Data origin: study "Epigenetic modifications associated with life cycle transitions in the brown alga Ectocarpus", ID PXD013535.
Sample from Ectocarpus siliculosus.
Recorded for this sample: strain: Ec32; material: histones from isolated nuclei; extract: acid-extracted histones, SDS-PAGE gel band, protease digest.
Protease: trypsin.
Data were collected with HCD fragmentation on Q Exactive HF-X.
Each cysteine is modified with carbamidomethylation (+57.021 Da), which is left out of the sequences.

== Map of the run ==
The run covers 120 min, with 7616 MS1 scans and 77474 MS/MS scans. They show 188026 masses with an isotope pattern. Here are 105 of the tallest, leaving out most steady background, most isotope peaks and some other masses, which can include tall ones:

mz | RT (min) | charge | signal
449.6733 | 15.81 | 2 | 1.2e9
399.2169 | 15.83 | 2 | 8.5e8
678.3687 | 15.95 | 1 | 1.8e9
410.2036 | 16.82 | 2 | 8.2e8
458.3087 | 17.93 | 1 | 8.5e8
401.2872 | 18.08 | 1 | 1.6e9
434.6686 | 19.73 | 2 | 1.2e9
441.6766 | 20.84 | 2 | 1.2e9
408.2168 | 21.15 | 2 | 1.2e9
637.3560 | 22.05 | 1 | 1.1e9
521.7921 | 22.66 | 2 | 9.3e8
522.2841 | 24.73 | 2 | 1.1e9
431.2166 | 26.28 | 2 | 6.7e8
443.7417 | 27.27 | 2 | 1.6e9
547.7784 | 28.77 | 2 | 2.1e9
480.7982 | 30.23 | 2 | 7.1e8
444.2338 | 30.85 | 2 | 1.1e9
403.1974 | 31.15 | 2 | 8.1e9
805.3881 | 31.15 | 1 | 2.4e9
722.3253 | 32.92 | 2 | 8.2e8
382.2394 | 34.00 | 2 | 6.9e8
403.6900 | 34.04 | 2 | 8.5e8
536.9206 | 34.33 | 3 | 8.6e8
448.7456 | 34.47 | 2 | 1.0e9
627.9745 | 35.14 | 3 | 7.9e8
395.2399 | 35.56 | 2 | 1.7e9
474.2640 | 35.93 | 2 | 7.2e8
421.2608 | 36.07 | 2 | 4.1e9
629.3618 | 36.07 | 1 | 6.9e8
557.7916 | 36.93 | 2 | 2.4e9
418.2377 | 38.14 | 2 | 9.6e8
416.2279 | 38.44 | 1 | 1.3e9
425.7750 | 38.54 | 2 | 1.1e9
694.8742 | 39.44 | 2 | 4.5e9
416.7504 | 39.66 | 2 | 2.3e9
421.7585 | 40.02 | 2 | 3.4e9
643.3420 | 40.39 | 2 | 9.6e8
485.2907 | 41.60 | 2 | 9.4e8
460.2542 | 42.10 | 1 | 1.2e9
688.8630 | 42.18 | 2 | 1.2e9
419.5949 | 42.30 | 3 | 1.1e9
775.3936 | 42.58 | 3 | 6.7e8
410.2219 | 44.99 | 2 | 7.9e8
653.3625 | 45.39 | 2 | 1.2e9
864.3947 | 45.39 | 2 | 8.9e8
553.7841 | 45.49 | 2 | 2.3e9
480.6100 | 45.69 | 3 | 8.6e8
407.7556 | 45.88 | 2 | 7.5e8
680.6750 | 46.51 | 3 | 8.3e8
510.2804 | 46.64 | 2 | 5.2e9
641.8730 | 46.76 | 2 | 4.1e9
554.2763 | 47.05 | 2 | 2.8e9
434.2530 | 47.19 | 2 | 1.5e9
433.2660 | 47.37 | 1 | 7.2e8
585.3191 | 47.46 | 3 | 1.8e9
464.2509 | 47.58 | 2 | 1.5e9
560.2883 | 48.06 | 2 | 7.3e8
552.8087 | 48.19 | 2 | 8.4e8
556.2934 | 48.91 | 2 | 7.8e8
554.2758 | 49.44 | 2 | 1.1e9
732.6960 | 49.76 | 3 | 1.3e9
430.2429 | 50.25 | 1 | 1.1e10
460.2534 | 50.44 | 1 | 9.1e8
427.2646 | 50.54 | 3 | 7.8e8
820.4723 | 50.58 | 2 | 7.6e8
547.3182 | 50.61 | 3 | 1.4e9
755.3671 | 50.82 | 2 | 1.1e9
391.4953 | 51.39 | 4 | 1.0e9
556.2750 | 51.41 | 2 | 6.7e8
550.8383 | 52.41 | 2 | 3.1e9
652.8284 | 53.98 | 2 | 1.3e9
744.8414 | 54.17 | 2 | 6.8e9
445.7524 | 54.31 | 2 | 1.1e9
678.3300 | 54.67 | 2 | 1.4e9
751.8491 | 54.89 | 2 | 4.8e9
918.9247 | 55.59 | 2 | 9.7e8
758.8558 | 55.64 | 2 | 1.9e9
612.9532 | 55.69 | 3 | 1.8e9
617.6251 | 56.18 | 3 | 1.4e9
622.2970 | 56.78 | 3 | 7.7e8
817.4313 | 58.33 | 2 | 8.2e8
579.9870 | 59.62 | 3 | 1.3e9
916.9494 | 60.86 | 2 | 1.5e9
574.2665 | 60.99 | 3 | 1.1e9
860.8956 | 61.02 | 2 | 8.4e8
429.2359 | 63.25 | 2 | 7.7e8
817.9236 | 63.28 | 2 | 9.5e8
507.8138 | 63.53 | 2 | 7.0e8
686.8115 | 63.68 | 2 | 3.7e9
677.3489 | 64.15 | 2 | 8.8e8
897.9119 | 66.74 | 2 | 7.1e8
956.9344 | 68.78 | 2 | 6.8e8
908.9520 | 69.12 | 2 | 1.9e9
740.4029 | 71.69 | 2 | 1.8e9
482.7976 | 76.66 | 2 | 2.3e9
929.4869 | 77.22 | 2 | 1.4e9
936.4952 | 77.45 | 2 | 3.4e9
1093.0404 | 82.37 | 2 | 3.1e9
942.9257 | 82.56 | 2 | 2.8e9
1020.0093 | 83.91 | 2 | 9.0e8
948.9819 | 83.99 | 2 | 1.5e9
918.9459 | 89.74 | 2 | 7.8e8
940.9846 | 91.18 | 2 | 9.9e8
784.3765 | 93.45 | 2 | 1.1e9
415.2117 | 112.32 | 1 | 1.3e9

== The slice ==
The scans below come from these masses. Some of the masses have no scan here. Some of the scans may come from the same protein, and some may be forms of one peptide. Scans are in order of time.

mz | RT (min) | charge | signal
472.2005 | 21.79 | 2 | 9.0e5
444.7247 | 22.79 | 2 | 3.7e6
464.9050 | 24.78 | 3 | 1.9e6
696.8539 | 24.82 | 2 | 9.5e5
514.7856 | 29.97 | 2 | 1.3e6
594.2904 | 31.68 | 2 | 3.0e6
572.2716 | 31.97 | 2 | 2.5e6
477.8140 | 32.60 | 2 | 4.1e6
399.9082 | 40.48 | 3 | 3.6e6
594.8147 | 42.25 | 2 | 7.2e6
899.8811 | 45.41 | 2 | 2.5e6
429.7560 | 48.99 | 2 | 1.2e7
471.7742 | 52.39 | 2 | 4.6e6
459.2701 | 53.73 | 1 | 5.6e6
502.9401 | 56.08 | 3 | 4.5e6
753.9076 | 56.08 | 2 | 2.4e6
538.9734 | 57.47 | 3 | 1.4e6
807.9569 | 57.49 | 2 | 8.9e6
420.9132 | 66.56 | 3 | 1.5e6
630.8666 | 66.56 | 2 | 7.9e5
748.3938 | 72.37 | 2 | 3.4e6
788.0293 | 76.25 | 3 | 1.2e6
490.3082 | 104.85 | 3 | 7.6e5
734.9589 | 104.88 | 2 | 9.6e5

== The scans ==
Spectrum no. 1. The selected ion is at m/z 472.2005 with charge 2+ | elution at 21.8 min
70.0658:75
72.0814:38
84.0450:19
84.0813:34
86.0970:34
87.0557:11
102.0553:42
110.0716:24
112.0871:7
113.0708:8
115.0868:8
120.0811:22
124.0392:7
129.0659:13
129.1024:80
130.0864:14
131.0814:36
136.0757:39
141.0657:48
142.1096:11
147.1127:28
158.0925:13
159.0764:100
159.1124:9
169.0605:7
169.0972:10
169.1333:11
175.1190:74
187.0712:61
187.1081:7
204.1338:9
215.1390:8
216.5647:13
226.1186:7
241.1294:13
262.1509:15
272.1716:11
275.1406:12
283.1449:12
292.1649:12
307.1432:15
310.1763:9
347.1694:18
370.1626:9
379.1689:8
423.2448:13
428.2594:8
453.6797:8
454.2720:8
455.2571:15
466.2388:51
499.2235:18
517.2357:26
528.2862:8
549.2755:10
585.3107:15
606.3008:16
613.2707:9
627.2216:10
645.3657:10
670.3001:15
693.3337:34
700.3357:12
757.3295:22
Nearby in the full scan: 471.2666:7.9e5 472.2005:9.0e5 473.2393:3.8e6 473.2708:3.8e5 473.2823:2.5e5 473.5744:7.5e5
Fragment annotation:
175.12	y1
262.15	y2
466.24	y4
613.27	y5
307.14	y5²⁺
670.30	y6
757.33	y7
379.17	y7²⁺
187.07	b2
158.09	y1-NH3
549.28	y5-CH4SO
275.14	y5-CH4SO²⁺
606.30	y6-CH4SO
693.33	y7-CH4SO
347.17	y7-CH4SO²⁺
370.16	y7-H2O²⁺
169.06	b2-H2O
159.08	a2
84.05	E-H2O immonium
102.06	E immonium
112.09	R-NH3 immonium
120.08	F immonium
First choice: GESGM[Oxidation]GFSR, probability 0.99

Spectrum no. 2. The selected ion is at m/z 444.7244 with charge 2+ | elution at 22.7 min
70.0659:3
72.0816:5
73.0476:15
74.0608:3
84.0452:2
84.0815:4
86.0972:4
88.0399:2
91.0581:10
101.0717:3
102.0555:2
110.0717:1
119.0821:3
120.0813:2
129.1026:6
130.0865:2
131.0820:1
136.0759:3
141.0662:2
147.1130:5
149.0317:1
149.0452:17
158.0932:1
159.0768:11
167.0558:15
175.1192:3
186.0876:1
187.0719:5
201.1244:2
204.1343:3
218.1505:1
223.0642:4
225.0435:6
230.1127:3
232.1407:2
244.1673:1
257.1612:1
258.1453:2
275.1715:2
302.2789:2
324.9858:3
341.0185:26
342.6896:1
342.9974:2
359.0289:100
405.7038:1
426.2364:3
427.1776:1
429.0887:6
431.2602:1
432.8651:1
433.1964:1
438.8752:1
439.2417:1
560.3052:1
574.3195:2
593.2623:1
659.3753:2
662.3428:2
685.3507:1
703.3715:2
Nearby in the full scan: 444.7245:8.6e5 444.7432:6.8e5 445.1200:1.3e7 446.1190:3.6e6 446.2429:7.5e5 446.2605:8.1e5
Fragment annotation:
147.11	y1
275.17	y2
574.32	y5
187.07	b2
129.10	y1-H2O
130.09	y1-NH3
257.16	y2-H2O
258.15	y2-NH3
685.35	y6-NH3
342.69	y6-H2O²⁺
88.04	a1
159.08	a2
84.05	Q-NH3 immonium
84.08	K-NH3 immonium
86.10	L/I immonium
101.07	Q immonium
First choice: DAQDAIQK, probability 0.80

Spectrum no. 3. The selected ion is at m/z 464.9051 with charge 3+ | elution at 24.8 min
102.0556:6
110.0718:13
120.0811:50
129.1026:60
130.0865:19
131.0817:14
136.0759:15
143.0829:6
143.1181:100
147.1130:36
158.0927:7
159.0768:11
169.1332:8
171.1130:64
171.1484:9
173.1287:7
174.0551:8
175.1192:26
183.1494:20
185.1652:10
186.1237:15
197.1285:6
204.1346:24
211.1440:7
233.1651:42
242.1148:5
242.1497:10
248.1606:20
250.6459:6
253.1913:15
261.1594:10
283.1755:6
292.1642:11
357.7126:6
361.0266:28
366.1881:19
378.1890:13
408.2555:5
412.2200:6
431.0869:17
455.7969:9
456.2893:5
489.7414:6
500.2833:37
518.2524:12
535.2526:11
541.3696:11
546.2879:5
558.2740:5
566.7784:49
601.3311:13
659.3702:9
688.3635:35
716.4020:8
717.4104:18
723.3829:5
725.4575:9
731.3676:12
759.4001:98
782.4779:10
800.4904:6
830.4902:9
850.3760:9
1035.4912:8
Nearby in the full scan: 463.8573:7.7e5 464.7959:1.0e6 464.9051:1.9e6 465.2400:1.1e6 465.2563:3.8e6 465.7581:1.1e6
Fragment annotation:
147.11	y1
248.16	y2
850.38	y7
489.74	y8²⁺
1035.49	y9
518.25	y9²⁺
566.78	y10²⁺
378.19	y10³⁺
261.16	b2
129.10	y1-H2O
130.09	y1-NH3
233.17	a2
283.18	int(PGK)
412.22	int(PGKE)
102.06	E immonium
120.08	F immonium
First choice: IFPGKEQESETK, probability 0.99

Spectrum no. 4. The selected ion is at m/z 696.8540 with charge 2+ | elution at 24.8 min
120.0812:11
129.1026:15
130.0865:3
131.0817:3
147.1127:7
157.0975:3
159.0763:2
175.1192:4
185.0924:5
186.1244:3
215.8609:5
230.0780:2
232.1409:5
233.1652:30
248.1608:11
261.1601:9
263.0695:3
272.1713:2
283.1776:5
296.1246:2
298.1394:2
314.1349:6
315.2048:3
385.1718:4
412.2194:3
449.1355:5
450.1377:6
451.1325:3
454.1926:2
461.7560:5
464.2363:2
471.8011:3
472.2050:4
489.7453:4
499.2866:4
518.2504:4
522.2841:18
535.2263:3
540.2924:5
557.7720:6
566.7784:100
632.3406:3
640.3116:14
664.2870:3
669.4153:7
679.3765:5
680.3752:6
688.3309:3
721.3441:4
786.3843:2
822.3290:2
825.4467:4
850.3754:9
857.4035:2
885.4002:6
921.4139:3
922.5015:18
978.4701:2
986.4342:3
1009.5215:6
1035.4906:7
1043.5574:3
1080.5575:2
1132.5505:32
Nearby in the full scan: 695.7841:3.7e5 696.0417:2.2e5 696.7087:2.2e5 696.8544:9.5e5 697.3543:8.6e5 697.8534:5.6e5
The same neutral mass as scan 3, in a different charge state and at about the same time. The peaks in common include scan 3's b2, y1, y2, y7, y8²⁺, y9, y9²⁺ and y10²⁺.
Fragment annotation:
147.11	y1
248.16	y2
464.24	y4
721.34	y6
850.38	y7
978.47	y8
489.75	y8²⁺
1035.49	y9
518.25	y9²⁺
1132.55	y10
566.78	y10²⁺
640.31	y11²⁺
261.16	b2
129.10	y1-H2O
130.09	y1-NH3
557.77	y10-H2O²⁺
233.17	a2
186.12	int(GK)
283.18	int(PGK)
412.22	int(PGKE)
120.08	F immonium
First choice: IFPGKEQESETK, probability 0.99

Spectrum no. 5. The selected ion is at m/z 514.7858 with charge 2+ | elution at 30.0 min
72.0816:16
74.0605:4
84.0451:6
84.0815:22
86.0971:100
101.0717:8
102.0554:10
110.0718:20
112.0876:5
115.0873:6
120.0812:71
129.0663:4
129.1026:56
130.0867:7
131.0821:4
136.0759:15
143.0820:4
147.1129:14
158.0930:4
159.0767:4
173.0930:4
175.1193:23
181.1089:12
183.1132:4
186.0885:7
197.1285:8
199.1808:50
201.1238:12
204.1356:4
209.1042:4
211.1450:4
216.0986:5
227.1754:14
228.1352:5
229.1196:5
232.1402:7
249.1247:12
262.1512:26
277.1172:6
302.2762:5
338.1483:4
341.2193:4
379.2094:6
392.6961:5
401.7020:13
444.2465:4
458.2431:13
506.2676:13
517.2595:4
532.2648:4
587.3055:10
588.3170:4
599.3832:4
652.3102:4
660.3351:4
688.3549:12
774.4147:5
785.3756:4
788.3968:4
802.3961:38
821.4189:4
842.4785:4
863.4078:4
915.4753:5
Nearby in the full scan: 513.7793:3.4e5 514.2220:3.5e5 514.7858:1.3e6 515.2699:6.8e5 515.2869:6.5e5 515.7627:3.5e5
Fragment annotation:
175.12	y1
232.14	y2
379.21	y3
587.31	y5
688.35	y6
802.40	y7
401.70	y7²⁺
915.48	y8
458.24	y8²⁺
227.18	b2
341.22	b3
158.09	y1-NH3
785.38	y7-NH3
392.70	y7-H2O²⁺
199.18	a2
506.27	prec-NH3²⁺
173.09	int(TA)
181.11	int(AH-CO)
209.10	int(AH)
216.10	int(NT)
228.14	int(IN)
74.06	T immonium
86.10	L/I immonium
110.07	H immonium
112.09	R-NH3 immonium
120.08	F immonium
First choice: IINTAHFGR, probability 0.99

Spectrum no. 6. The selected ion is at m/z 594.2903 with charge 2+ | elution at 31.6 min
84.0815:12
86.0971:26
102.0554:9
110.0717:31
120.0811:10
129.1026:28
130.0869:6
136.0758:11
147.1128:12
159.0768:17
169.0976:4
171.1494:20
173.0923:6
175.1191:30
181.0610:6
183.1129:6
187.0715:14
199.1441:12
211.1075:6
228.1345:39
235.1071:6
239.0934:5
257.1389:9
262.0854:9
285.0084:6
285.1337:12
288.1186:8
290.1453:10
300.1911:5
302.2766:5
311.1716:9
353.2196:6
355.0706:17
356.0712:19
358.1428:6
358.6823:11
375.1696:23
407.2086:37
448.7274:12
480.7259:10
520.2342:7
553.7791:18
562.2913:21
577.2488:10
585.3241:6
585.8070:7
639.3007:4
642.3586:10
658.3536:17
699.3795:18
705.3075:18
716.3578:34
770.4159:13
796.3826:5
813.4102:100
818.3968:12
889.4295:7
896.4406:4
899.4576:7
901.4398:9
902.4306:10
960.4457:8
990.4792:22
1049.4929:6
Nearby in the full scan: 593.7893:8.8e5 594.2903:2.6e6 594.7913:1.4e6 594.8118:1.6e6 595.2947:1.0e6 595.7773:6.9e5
Fragment annotation:
175.12	y1
290.15	y2
520.23	y4
716.36	y6
358.68	y6²⁺
813.41	y7
407.21	y7²⁺
960.45	y8
480.73	y8²⁺
228.13	b2
375.17	b3
796.38	y7-NH3
448.73	y8-CH4SO²⁺
211.11	b2-NH3
311.17	b3-CH4SO
358.14	b3-NH3
562.29	prec-CH4SO²⁺
639.30	int(PPVTED)
86.10	L/I immonium
102.06	E immonium
First choice: LNM[Oxidation]PPVTEDR, probability 0.99
Likely also present: VVTAIQCAGNR (2+, m/z 594.81): b2 199.14, b3 300.19, y5 577.25, y6 705.31, y7 818.40, y8 889.43, y9 990.48

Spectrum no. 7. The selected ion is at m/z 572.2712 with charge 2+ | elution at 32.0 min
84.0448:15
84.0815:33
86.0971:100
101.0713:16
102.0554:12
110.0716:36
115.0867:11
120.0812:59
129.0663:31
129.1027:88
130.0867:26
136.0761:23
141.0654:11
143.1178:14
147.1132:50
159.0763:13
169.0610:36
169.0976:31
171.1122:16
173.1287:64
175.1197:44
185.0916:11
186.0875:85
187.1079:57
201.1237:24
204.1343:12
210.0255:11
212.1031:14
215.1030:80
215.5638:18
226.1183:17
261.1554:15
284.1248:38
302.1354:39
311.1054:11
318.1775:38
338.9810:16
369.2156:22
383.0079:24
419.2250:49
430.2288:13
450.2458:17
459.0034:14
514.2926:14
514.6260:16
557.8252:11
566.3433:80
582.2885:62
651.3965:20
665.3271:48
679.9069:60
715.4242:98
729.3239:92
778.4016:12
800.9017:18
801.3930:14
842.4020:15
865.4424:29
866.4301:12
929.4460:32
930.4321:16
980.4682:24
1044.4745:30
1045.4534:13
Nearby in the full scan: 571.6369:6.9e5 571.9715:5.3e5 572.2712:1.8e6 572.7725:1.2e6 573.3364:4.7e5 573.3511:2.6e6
Fragment annotation:
147.11	y1
204.13	y2
261.16	y3
318.18	y4
419.23	y5
582.29	y6
729.32	y7
842.40	y8
929.45	y9
1044.47	y10
215.10	b2
302.14	b3
129.10	y1-H2O
130.09	y1-NH3
665.33	y7-CH4SO
865.44	y9-CH4SO
980.47	y10-CH4SO
284.12	b3-H2O
187.11	a2
84.08	K-NH3 immonium
86.10	L/I immonium
136.08	Y immonium
First choice: VDSIM[Oxidation]YTGGGK, probability 0.99

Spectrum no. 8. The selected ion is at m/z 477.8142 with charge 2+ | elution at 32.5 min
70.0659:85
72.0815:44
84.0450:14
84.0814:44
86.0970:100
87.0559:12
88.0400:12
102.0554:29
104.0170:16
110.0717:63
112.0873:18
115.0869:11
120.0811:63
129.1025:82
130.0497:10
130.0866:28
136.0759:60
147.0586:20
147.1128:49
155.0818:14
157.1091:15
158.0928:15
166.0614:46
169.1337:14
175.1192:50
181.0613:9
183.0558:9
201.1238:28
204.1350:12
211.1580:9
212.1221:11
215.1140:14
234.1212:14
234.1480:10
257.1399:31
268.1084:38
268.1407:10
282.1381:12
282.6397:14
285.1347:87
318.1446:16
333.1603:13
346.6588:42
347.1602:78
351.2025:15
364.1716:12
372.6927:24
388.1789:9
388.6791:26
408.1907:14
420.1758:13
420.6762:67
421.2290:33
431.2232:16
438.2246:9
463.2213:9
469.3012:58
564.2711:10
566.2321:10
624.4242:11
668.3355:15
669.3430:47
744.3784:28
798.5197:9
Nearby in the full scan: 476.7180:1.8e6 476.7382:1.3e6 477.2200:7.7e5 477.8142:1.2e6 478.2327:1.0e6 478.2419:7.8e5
Fragment annotation:
175.12	y1
798.52	y8
624.42	b6
157.11	y1-H2O
158.09	y1-NH3
215.11	y2-NH3
469.30	prec-NH3²⁺
72.08	V immonium
86.10	L/I immonium
112.09	R-NH3 immonium
First choice: RVVGIVVGR, probability 0.90

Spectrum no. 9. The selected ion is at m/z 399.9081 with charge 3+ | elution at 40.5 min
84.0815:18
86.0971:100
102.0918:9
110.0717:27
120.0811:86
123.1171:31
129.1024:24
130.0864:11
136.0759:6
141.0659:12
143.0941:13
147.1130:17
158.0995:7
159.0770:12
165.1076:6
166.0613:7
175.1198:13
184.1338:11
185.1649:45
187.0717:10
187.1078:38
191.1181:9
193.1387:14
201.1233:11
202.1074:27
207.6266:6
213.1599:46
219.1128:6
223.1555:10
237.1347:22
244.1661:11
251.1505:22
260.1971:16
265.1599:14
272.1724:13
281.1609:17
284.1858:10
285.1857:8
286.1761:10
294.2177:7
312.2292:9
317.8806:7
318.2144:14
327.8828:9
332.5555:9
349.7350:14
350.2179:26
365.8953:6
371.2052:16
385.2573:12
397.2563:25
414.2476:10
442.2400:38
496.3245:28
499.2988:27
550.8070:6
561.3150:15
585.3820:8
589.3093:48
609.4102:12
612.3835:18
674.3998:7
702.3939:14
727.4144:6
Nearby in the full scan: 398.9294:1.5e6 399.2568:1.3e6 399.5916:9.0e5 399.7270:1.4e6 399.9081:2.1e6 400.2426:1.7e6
Fragment annotation:
147.11	y1
260.20	y2
397.26	y3
496.32	y4
609.41	y5
371.21	b3
442.24	b4
589.31	b5
702.39	b6
129.10	y1-H2O
130.09	y1-NH3
120.08	b2-NH3²⁺
414.25	a4
561.32	a5
674.40	a6
350.22	int(LVH)
84.08	K-NH3 immonium
86.10	L/I immonium
110.07	H immonium
First choice: VRDAFLVHLK, probability 0.99
Likely also present: ADLNLPR (2+, m/z 399.73): y1 175.12, b2 187.07, y2 272.17, y3 385.26, y4 499.30, y5 612.38, y6 727.41

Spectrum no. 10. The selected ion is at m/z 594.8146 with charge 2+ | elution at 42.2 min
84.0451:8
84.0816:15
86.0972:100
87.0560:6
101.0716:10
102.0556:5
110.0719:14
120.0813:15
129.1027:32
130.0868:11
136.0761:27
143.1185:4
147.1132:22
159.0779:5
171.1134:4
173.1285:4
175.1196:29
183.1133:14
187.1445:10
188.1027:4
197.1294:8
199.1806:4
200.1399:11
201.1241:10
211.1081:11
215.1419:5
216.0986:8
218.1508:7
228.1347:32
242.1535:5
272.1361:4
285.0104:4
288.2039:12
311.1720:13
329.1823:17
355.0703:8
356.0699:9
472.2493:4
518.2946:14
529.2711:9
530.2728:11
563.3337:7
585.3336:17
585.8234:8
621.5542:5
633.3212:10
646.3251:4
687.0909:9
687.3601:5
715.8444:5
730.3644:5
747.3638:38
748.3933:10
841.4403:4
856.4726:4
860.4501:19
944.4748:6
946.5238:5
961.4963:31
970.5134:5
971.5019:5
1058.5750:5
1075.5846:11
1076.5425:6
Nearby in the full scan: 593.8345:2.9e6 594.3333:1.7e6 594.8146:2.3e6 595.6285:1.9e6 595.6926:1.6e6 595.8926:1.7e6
Fragment annotation:
175.12	y1
288.20	y2
518.29	y4
633.32	y5
747.36	y6
860.45	y7
961.50	y8
228.13	b2
329.18	b3
944.47	y8-NH3
472.25	y8-H2O²⁺
529.27	y9-H2O²⁺
211.11	b2-NH3
311.17	b3-H2O
200.14	a2
188.10	int(NT-CO)
216.10	int(NT)
84.05	E-H2O immonium
86.10	L/I immonium
87.06	N immonium
102.06	E immonium
First choice: INTLNDTELR, probability 0.99

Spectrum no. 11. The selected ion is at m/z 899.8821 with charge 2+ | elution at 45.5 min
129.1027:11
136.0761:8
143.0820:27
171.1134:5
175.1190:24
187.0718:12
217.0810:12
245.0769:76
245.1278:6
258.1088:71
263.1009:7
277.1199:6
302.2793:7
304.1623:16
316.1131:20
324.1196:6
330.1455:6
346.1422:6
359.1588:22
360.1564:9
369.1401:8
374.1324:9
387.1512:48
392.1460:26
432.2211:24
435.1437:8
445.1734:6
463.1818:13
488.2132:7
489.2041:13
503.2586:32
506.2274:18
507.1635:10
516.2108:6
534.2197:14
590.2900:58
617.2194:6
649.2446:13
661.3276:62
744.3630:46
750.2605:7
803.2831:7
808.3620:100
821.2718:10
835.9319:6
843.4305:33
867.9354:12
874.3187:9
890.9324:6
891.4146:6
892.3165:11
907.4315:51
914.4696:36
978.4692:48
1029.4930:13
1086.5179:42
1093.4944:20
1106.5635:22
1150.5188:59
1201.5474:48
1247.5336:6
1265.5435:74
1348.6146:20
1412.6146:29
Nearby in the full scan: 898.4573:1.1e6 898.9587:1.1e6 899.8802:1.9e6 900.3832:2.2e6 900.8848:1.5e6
Fragment annotation:
175.12	y1
304.16	y2
432.22	y3
503.26	y4
590.29	y5
661.33	y6
808.36	y7
907.43	y8
978.47	y9
1093.49	y10
1150.52	y11
1265.54	y12
1412.61	y13
143.08	b2
258.11	b3
387.15	b4
534.22	b5
649.24	b6
744.36	y7-CH4SO
843.43	y8-CH4SO
914.47	y9-CH4SO
1029.49	y10-CH4SO
1086.52	y11-CH4SO
1201.55	y12-CH4SO
1247.53	y12-H2O
1348.61	y13-CH4SO
369.14	b4-H2O
516.21	b5-H2O
803.28	b8-H2O
874.32	b9-H2O
359.16	a4
506.23	a5
171.11	int(AV)
187.07	int(AD)
217.08	int(DE-CO)
245.08	int(DE)
263.10	int(FD)
277.12	int(EF)
316.11	int(ADE)
374.13	int(DEF-H2O)
392.15	int(DEF)
463.18	int(ADEF)
First choice: AADEFDGDAVM[Oxidation]ASAQER, probability 0.99

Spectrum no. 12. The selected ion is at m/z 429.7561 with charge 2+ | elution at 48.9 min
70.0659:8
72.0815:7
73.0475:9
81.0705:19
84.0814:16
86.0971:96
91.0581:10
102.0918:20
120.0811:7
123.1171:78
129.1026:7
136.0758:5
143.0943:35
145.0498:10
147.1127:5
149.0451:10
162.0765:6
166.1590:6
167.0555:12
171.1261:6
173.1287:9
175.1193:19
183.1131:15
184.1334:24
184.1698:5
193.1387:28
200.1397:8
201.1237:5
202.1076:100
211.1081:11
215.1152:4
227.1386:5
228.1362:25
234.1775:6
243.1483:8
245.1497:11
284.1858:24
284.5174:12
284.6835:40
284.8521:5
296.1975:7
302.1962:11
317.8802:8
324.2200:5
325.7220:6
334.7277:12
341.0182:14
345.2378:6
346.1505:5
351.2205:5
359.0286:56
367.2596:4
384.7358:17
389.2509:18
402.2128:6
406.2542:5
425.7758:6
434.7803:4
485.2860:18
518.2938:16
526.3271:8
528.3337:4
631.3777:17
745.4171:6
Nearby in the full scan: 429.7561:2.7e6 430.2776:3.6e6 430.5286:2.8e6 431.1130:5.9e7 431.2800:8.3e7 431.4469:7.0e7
Fragment annotation:
175.12	y1
389.25	y3
518.29	y4
631.38	y5
745.42	y6
228.14	b2
211.11	b2-NH3
200.14	a2
86.10	L/I immonium
First choice: LNLETLR, probability 0.85

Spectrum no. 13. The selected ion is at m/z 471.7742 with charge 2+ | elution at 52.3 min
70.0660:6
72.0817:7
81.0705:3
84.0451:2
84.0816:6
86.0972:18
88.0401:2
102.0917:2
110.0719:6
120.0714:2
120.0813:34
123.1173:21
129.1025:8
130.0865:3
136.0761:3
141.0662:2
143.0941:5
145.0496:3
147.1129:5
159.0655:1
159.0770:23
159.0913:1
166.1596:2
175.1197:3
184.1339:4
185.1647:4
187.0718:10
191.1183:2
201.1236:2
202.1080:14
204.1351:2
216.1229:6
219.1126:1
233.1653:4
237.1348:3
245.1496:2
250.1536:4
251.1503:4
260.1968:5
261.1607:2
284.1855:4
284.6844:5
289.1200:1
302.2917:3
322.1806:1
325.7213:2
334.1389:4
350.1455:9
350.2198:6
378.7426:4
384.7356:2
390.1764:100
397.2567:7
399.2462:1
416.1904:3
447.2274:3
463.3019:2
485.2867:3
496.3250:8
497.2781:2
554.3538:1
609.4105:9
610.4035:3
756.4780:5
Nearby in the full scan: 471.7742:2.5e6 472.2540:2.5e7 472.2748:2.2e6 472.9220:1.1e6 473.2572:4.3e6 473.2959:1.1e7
Compared with scan 9, this peptide measures about 255.17 Da lighter. Shared peaks include that scan's y1, y2, y3, y4 and y5. Shifted by that mass: that scan's b4 to 187.07 (b2 here), b5 to 334.14 (b3 here), b6 to 447.23 (b4 here).
Fragment annotation:
147.11	y1
260.20	y2
397.26	y3
496.33	y4
609.41	y5
756.48	y6
378.74	y6²⁺
187.07	b2
334.14	b3
447.23	b4
129.10	y1-H2O
130.09	y1-NH3
88.04	a1
159.08	a2
350.22	int(LVH)
463.30	int(LVHL)
72.08	V immonium
84.08	K-NH3 immonium
86.10	L/I immonium
110.07	H immonium
120.08	F immonium
First choice: DAFLVHLK, probability 0.99

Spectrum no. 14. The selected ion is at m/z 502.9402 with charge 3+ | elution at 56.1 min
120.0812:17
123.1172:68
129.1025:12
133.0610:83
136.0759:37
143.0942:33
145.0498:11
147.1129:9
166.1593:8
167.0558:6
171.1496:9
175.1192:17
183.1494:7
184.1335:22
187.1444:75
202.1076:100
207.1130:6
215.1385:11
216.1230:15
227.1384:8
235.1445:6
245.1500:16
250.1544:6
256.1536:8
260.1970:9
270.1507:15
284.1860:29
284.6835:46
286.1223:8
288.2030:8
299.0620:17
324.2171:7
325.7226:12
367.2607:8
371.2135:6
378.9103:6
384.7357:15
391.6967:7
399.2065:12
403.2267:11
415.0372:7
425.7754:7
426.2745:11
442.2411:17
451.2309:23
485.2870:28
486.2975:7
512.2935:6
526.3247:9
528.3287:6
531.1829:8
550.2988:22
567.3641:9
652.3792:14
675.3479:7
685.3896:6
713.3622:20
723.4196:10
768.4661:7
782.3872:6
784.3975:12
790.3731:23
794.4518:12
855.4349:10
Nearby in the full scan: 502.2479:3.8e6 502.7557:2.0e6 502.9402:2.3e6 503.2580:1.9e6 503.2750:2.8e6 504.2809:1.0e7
Fragment annotation:
175.12	y1
451.23	y3
550.30	y4
713.36	y5
784.40	y6
855.43	y7
442.24	b4
270.15	b5²⁺
652.38	b6
723.42	b7
794.45	b8
120.08	F immonium
136.08	Y immonium
First choice: SRPTPLAAYVFER, probability 0.99

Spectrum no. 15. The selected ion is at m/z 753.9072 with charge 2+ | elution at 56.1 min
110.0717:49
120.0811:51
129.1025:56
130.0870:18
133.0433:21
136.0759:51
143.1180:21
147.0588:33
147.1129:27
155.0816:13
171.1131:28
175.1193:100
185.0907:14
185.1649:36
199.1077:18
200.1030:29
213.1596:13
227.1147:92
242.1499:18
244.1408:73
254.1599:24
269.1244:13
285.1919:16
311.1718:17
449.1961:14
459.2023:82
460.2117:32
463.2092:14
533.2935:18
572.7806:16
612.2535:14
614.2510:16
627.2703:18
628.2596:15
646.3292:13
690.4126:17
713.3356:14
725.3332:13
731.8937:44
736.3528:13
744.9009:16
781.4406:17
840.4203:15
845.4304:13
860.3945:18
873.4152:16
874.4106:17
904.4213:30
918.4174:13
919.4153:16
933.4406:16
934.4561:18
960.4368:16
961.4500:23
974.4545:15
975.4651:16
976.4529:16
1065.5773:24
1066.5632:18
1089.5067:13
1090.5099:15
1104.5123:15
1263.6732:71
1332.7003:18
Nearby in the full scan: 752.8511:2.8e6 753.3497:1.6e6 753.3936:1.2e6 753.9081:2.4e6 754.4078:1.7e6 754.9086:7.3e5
Fragment annotation:
175.12	y1
1065.58	y9
533.29	y9²⁺
1263.67	y11
244.14	b2
1332.70	b12
227.11	b2-NH3
744.90	prec-H2O²⁺
120.08	F immonium
136.08	Y immonium
First choice: SRPTPLAAYVFER, probability 0.90

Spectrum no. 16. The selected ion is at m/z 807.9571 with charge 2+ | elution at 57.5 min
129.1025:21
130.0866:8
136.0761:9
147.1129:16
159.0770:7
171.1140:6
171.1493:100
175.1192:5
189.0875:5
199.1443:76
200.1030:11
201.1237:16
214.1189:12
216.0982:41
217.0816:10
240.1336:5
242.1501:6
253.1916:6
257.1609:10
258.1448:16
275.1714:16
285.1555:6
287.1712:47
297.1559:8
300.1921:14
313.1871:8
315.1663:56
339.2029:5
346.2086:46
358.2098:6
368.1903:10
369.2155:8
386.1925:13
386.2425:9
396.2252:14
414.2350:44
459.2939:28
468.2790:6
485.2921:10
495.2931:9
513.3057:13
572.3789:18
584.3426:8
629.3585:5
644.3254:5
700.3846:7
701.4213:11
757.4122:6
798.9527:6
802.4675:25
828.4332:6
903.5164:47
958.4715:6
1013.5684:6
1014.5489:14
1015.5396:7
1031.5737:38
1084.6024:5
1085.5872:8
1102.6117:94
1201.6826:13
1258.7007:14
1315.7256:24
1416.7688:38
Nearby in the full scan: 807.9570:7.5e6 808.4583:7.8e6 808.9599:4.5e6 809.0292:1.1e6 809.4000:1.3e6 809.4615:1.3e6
Fragment annotation:
147.11	y1
275.17	y2
346.21	y3
459.29	y4
572.38	y5
701.42	y6
802.47	y7
903.52	y8
1031.57	y9
1102.61	y10
1201.68	y11
1258.70	y12
1315.73	y13
1416.77	y14
199.14	b2
300.19	b3
414.24	b5
513.31	b6
584.34	b7
129.10	y1-H2O
130.09	y1-NH3
257.16	y2-H2O
258.14	y2-NH3
1013.57	y9-H2O
1014.55	y9-NH3
1084.60	y10-H2O
1085.59	y10-NH3
339.20	b4-H2O
396.23	b5-H2O
495.29	b6-H2O
171.15	a2
386.24	a5
798.95	prec-H2O²⁺
159.08	int(TG)
171.11	int(VA)
200.10	int(AQ)
201.12	int(VT)
214.12	int(GGV)
216.10	int(TGG)
285.16	int(GGVA)
313.19	int(LAQ)
315.17	int(VTGG)
First choice: VVTGGVAQTTELLAQK, probability 0.99

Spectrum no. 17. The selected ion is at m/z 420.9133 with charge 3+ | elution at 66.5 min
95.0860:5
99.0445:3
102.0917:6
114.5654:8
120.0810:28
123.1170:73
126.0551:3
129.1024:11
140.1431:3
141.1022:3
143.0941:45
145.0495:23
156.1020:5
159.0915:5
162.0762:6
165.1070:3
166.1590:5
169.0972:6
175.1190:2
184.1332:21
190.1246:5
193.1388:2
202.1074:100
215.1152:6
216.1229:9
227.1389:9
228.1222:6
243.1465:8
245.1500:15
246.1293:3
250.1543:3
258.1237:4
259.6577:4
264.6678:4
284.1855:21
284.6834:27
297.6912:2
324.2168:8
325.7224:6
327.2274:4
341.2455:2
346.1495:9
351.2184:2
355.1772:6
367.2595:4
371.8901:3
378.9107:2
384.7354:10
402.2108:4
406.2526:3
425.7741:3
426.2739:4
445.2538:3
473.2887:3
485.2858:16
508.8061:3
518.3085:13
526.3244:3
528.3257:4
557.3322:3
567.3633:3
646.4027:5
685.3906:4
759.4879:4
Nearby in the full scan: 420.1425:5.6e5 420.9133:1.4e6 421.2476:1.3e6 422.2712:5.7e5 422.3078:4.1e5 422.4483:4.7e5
Fragment annotation:
175.12	y1
518.31	y4
259.66	y4²⁺
646.40	y5
759.49	y6
473.29	y7²⁺
508.81	y8²⁺
557.33	y9²⁺
371.89	y9³⁺
120.08	F immonium
159.09	W immonium
First choice: FPAWIKPVFR, probability 0.90

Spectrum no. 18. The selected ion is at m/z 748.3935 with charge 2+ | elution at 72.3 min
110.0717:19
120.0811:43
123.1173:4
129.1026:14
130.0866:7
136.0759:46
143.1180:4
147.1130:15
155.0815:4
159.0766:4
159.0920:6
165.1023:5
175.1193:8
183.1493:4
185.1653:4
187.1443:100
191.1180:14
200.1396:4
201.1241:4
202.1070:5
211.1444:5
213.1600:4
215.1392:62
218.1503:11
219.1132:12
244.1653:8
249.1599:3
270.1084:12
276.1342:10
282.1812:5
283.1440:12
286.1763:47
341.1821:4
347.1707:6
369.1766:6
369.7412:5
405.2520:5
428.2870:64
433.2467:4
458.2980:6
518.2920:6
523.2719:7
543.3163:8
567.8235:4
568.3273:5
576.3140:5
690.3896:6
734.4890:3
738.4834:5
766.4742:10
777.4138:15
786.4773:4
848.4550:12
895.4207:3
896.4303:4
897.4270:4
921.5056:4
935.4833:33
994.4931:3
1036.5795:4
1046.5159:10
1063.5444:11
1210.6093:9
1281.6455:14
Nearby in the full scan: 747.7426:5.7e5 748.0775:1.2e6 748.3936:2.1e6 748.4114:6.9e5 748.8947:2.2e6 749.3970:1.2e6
Fragment annotation:
147.11	y1
218.15	y2
428.29	y4
543.32	y5
690.39	y6
777.41	y7
848.46	y8
935.48	y9
1063.54	y10
1210.61	y11
1281.65	y12
215.14	b2
286.18	b3
433.25	b4
129.10	y1-H2O
130.09	y1-NH3
200.14	y2-H2O
201.12	y2-NH3
1046.52	y10-NH3
523.27	y10-H2O²⁺
187.14	a2
405.25	a4
159.08	int(SA)
183.15	int(PL-CO)
191.12	int(AF-CO)
211.14	int(PL)
219.11	int(AF)
276.13	int(FQ)
282.18	int(PLA)
347.17	int(AFQ)
120.08	F immonium
First choice: TIAFQSASFDPLAK, probability 0.99

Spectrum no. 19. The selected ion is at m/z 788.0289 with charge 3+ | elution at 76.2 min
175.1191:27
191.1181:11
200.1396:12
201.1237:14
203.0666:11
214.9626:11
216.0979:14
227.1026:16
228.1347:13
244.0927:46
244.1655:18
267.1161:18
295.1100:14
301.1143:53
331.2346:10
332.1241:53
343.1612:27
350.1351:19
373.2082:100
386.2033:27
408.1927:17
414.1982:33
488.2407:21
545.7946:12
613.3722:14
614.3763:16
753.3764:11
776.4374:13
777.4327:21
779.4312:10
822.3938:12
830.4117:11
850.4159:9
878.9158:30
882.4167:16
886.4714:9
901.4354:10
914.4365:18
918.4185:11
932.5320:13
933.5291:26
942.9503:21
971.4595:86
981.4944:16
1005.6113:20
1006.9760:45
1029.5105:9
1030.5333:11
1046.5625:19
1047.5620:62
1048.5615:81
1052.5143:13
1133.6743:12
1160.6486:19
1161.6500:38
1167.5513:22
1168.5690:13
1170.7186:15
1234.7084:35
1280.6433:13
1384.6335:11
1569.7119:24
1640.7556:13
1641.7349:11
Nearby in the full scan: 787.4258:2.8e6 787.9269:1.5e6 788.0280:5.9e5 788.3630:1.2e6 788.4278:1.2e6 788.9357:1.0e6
Fragment annotation:
373.21	y3
488.24	y4
850.42	y14²⁺
878.92	y15²⁺
914.44	y16²⁺
942.95	y17²⁺
971.46	y18²⁺
1006.98	y19²⁺
203.07	b2
350.14	b3
332.12	b3-H2O
First choice: DSFAGGAGGPPFRDLENWDPEK, probability 0.90
Likely also present: ADNLINGVYPIIDR (2+, m/z 786.92): y1 175.12, b3 301.11, b4 414.20, y5 613.37, y9 1046.56

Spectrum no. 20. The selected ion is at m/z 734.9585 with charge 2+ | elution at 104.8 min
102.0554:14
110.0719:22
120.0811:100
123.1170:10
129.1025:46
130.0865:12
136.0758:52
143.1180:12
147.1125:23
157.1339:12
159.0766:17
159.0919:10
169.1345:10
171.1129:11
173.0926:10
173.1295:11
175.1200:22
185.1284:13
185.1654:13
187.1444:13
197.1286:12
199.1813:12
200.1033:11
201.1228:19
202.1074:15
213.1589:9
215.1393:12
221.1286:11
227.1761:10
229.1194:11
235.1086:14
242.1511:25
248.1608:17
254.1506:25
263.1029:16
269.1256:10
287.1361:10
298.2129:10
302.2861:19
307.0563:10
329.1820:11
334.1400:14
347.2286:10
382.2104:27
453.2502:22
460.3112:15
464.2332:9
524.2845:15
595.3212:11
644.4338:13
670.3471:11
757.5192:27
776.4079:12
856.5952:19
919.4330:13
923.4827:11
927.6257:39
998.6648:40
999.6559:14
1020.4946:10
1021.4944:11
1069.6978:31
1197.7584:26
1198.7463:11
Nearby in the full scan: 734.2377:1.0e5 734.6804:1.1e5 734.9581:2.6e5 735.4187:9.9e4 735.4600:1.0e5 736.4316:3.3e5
Fragment annotation:
147.11	y1
248.16	y2
347.23	y3
460.31	y4
644.43	y6
757.52	y7
856.60	y8
927.63	y9
998.66	y10
1069.70	y11
1197.76	y13
159.08	b2
329.18	b4
129.10	y1-H2O
130.09	y1-NH3
254.15	b3-H2O
382.21	b5-H2O
453.25	b6-H2O
524.28	b7-H2O
595.32	b8-H2O
200.10	int(GAA)
242.15	int(LGA)
298.21	int(LAL)
First choice: GTLGAAAAVLALLVTK, probability 0.99

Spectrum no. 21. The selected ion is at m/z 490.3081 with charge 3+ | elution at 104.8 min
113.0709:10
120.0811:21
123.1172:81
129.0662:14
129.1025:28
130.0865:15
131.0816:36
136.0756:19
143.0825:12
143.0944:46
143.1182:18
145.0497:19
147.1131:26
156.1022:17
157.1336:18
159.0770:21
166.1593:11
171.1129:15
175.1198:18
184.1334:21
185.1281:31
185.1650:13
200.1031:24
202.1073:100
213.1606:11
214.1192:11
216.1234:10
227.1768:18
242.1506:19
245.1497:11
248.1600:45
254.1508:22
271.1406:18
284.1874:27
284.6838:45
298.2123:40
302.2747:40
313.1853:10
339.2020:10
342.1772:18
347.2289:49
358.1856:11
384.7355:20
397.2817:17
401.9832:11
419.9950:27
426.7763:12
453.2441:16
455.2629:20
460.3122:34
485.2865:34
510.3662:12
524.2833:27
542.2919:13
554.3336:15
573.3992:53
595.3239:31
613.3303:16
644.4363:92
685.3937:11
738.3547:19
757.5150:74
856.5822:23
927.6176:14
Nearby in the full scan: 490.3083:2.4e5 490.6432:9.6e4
The same neutral mass as scan 20, in a different charge state and at about the same time. Shared peaks include scan 20's y1, y2, y3, y4, y6, y7, y8 and y9.
Fragment annotation:
147.11	y1
248.16	y2
347.23	y3
460.31	y4
573.40	y5
644.44	y6
757.52	y7
856.58	y8
927.62	y9
159.08	b2
542.29	b7
613.33	b8
129.10	y1-H2O
130.09	y1-NH3
254.15	b3-H2O
453.24	b6-H2O
524.28	b7-H2O
595.32	b8-H2O
131.08	a2
200.10	int(GAA)
214.12	int(AAA)
242.15	int(LGA)
271.14	int(GAAA)
298.21	int(LAL)
313.19	int(LGAA)
397.28	int(VLAL)
First choice: GTLGAAAAVLALLVTK, probability 0.99

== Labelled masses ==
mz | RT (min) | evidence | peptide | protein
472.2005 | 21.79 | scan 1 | GESGM[Oxidation]GFSR | Aldehyde dehydrogenase (D7FWM1)
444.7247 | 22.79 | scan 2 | DAQDAIQK (uncertain) | Ribosome recycling factor (D7G2D8), if the peptide is right
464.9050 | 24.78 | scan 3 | IFPGKEQESETK | Aldehyde dehydrogenase (D7FWM1)
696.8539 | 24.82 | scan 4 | IFPGKEQESETK | Aldehyde dehydrogenase (D7FWM1)
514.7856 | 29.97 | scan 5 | IINTAHFGR | Aldehyde dehydrogenase (D7FWM1)
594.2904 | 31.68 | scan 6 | LNM[Oxidation]PPVTEDR | Ribosome recycling factor (D7G2D8)
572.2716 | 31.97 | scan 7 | VDSIM[Oxidation]YTGGGK | Aldehyde dehydrogenase (D7FWM1)
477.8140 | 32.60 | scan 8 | RVVGIVVGR | K Homology domain-containing protein (D7FJW6)
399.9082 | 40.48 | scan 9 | VRDAFLVHLK | Aldehyde dehydrogenase (D7FWM1)
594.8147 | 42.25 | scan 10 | INTLNDTELR | K Homology domain-containing protein (D7FJW6)
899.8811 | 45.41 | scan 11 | AADEFDGDAVM[Oxidation]ASAQER | Ribosome recycling factor (D7G2D8)
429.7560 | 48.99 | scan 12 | LNLETLR | Ribosome recycling factor (D7G2D8)
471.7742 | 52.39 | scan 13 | DAFLVHLK | Aldehyde dehydrogenase (D7FWM1)
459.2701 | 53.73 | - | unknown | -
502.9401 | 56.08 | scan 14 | SRPTPLAAYVFER | Aldehyde dehydrogenase (D7FWM1)
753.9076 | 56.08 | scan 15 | SRPTPLAAYVFER | Aldehyde dehydrogenase (D7FWM1)
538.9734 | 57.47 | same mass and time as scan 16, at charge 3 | VVTGGVAQTTELLAQK | Aldehyde dehydrogenase (D7FWM1)
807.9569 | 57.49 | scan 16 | VVTGGVAQTTELLAQK | Aldehyde dehydrogenase (D7FWM1)
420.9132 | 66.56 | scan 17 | FPAWIKPVFR | Aldehyde dehydrogenase (D7FWM1)
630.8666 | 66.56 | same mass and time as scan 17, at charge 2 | FPAWIKPVFR | Aldehyde dehydrogenase (D7FWM1)
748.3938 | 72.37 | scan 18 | TIAFQSASFDPLAK | Aldehyde dehydrogenase (D7FWM1)
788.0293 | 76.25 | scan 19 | DSFAGGAGGPPFRDLENWDPEK | K Homology domain-containing protein (D7FJW6)
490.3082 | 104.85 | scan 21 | GTLGAAAAVLALLVTK | Aldehyde dehydrogenase (D7FWM1)
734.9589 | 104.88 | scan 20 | GTLGAAAAVLALLVTK | Aldehyde dehydrogenase (D7FWM1)

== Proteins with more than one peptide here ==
- Scans 1, 3, 4, 5, 7, 9, 13, 14, 15, 16, 17, 18, 20 and 21: 11 peptides of Aldehyde dehydrogenase (Esi_0308_0033, D7FWM1). These scans cover residues 247-273, 338-347, 353-364, 367-375, 441-453, 490-498, 511-524 and 543-568 of its 577 residues.
- Scans 6, 11 and 12: 3 peptides of Ribosome recycling factor (Esi_0471_0003, D7G2D8). These scans cover residues 62-78, 88-94 and 166-175 of its 251 residues. Scan 2 may belong here too.
- Scans 8, 10 and 19: 3 peptides of K Homology domain-containing protein (Esi_0138_0049, D7FJW6). These scans cover residues 365-386, 414-422 and 517-526 of its 843 residues.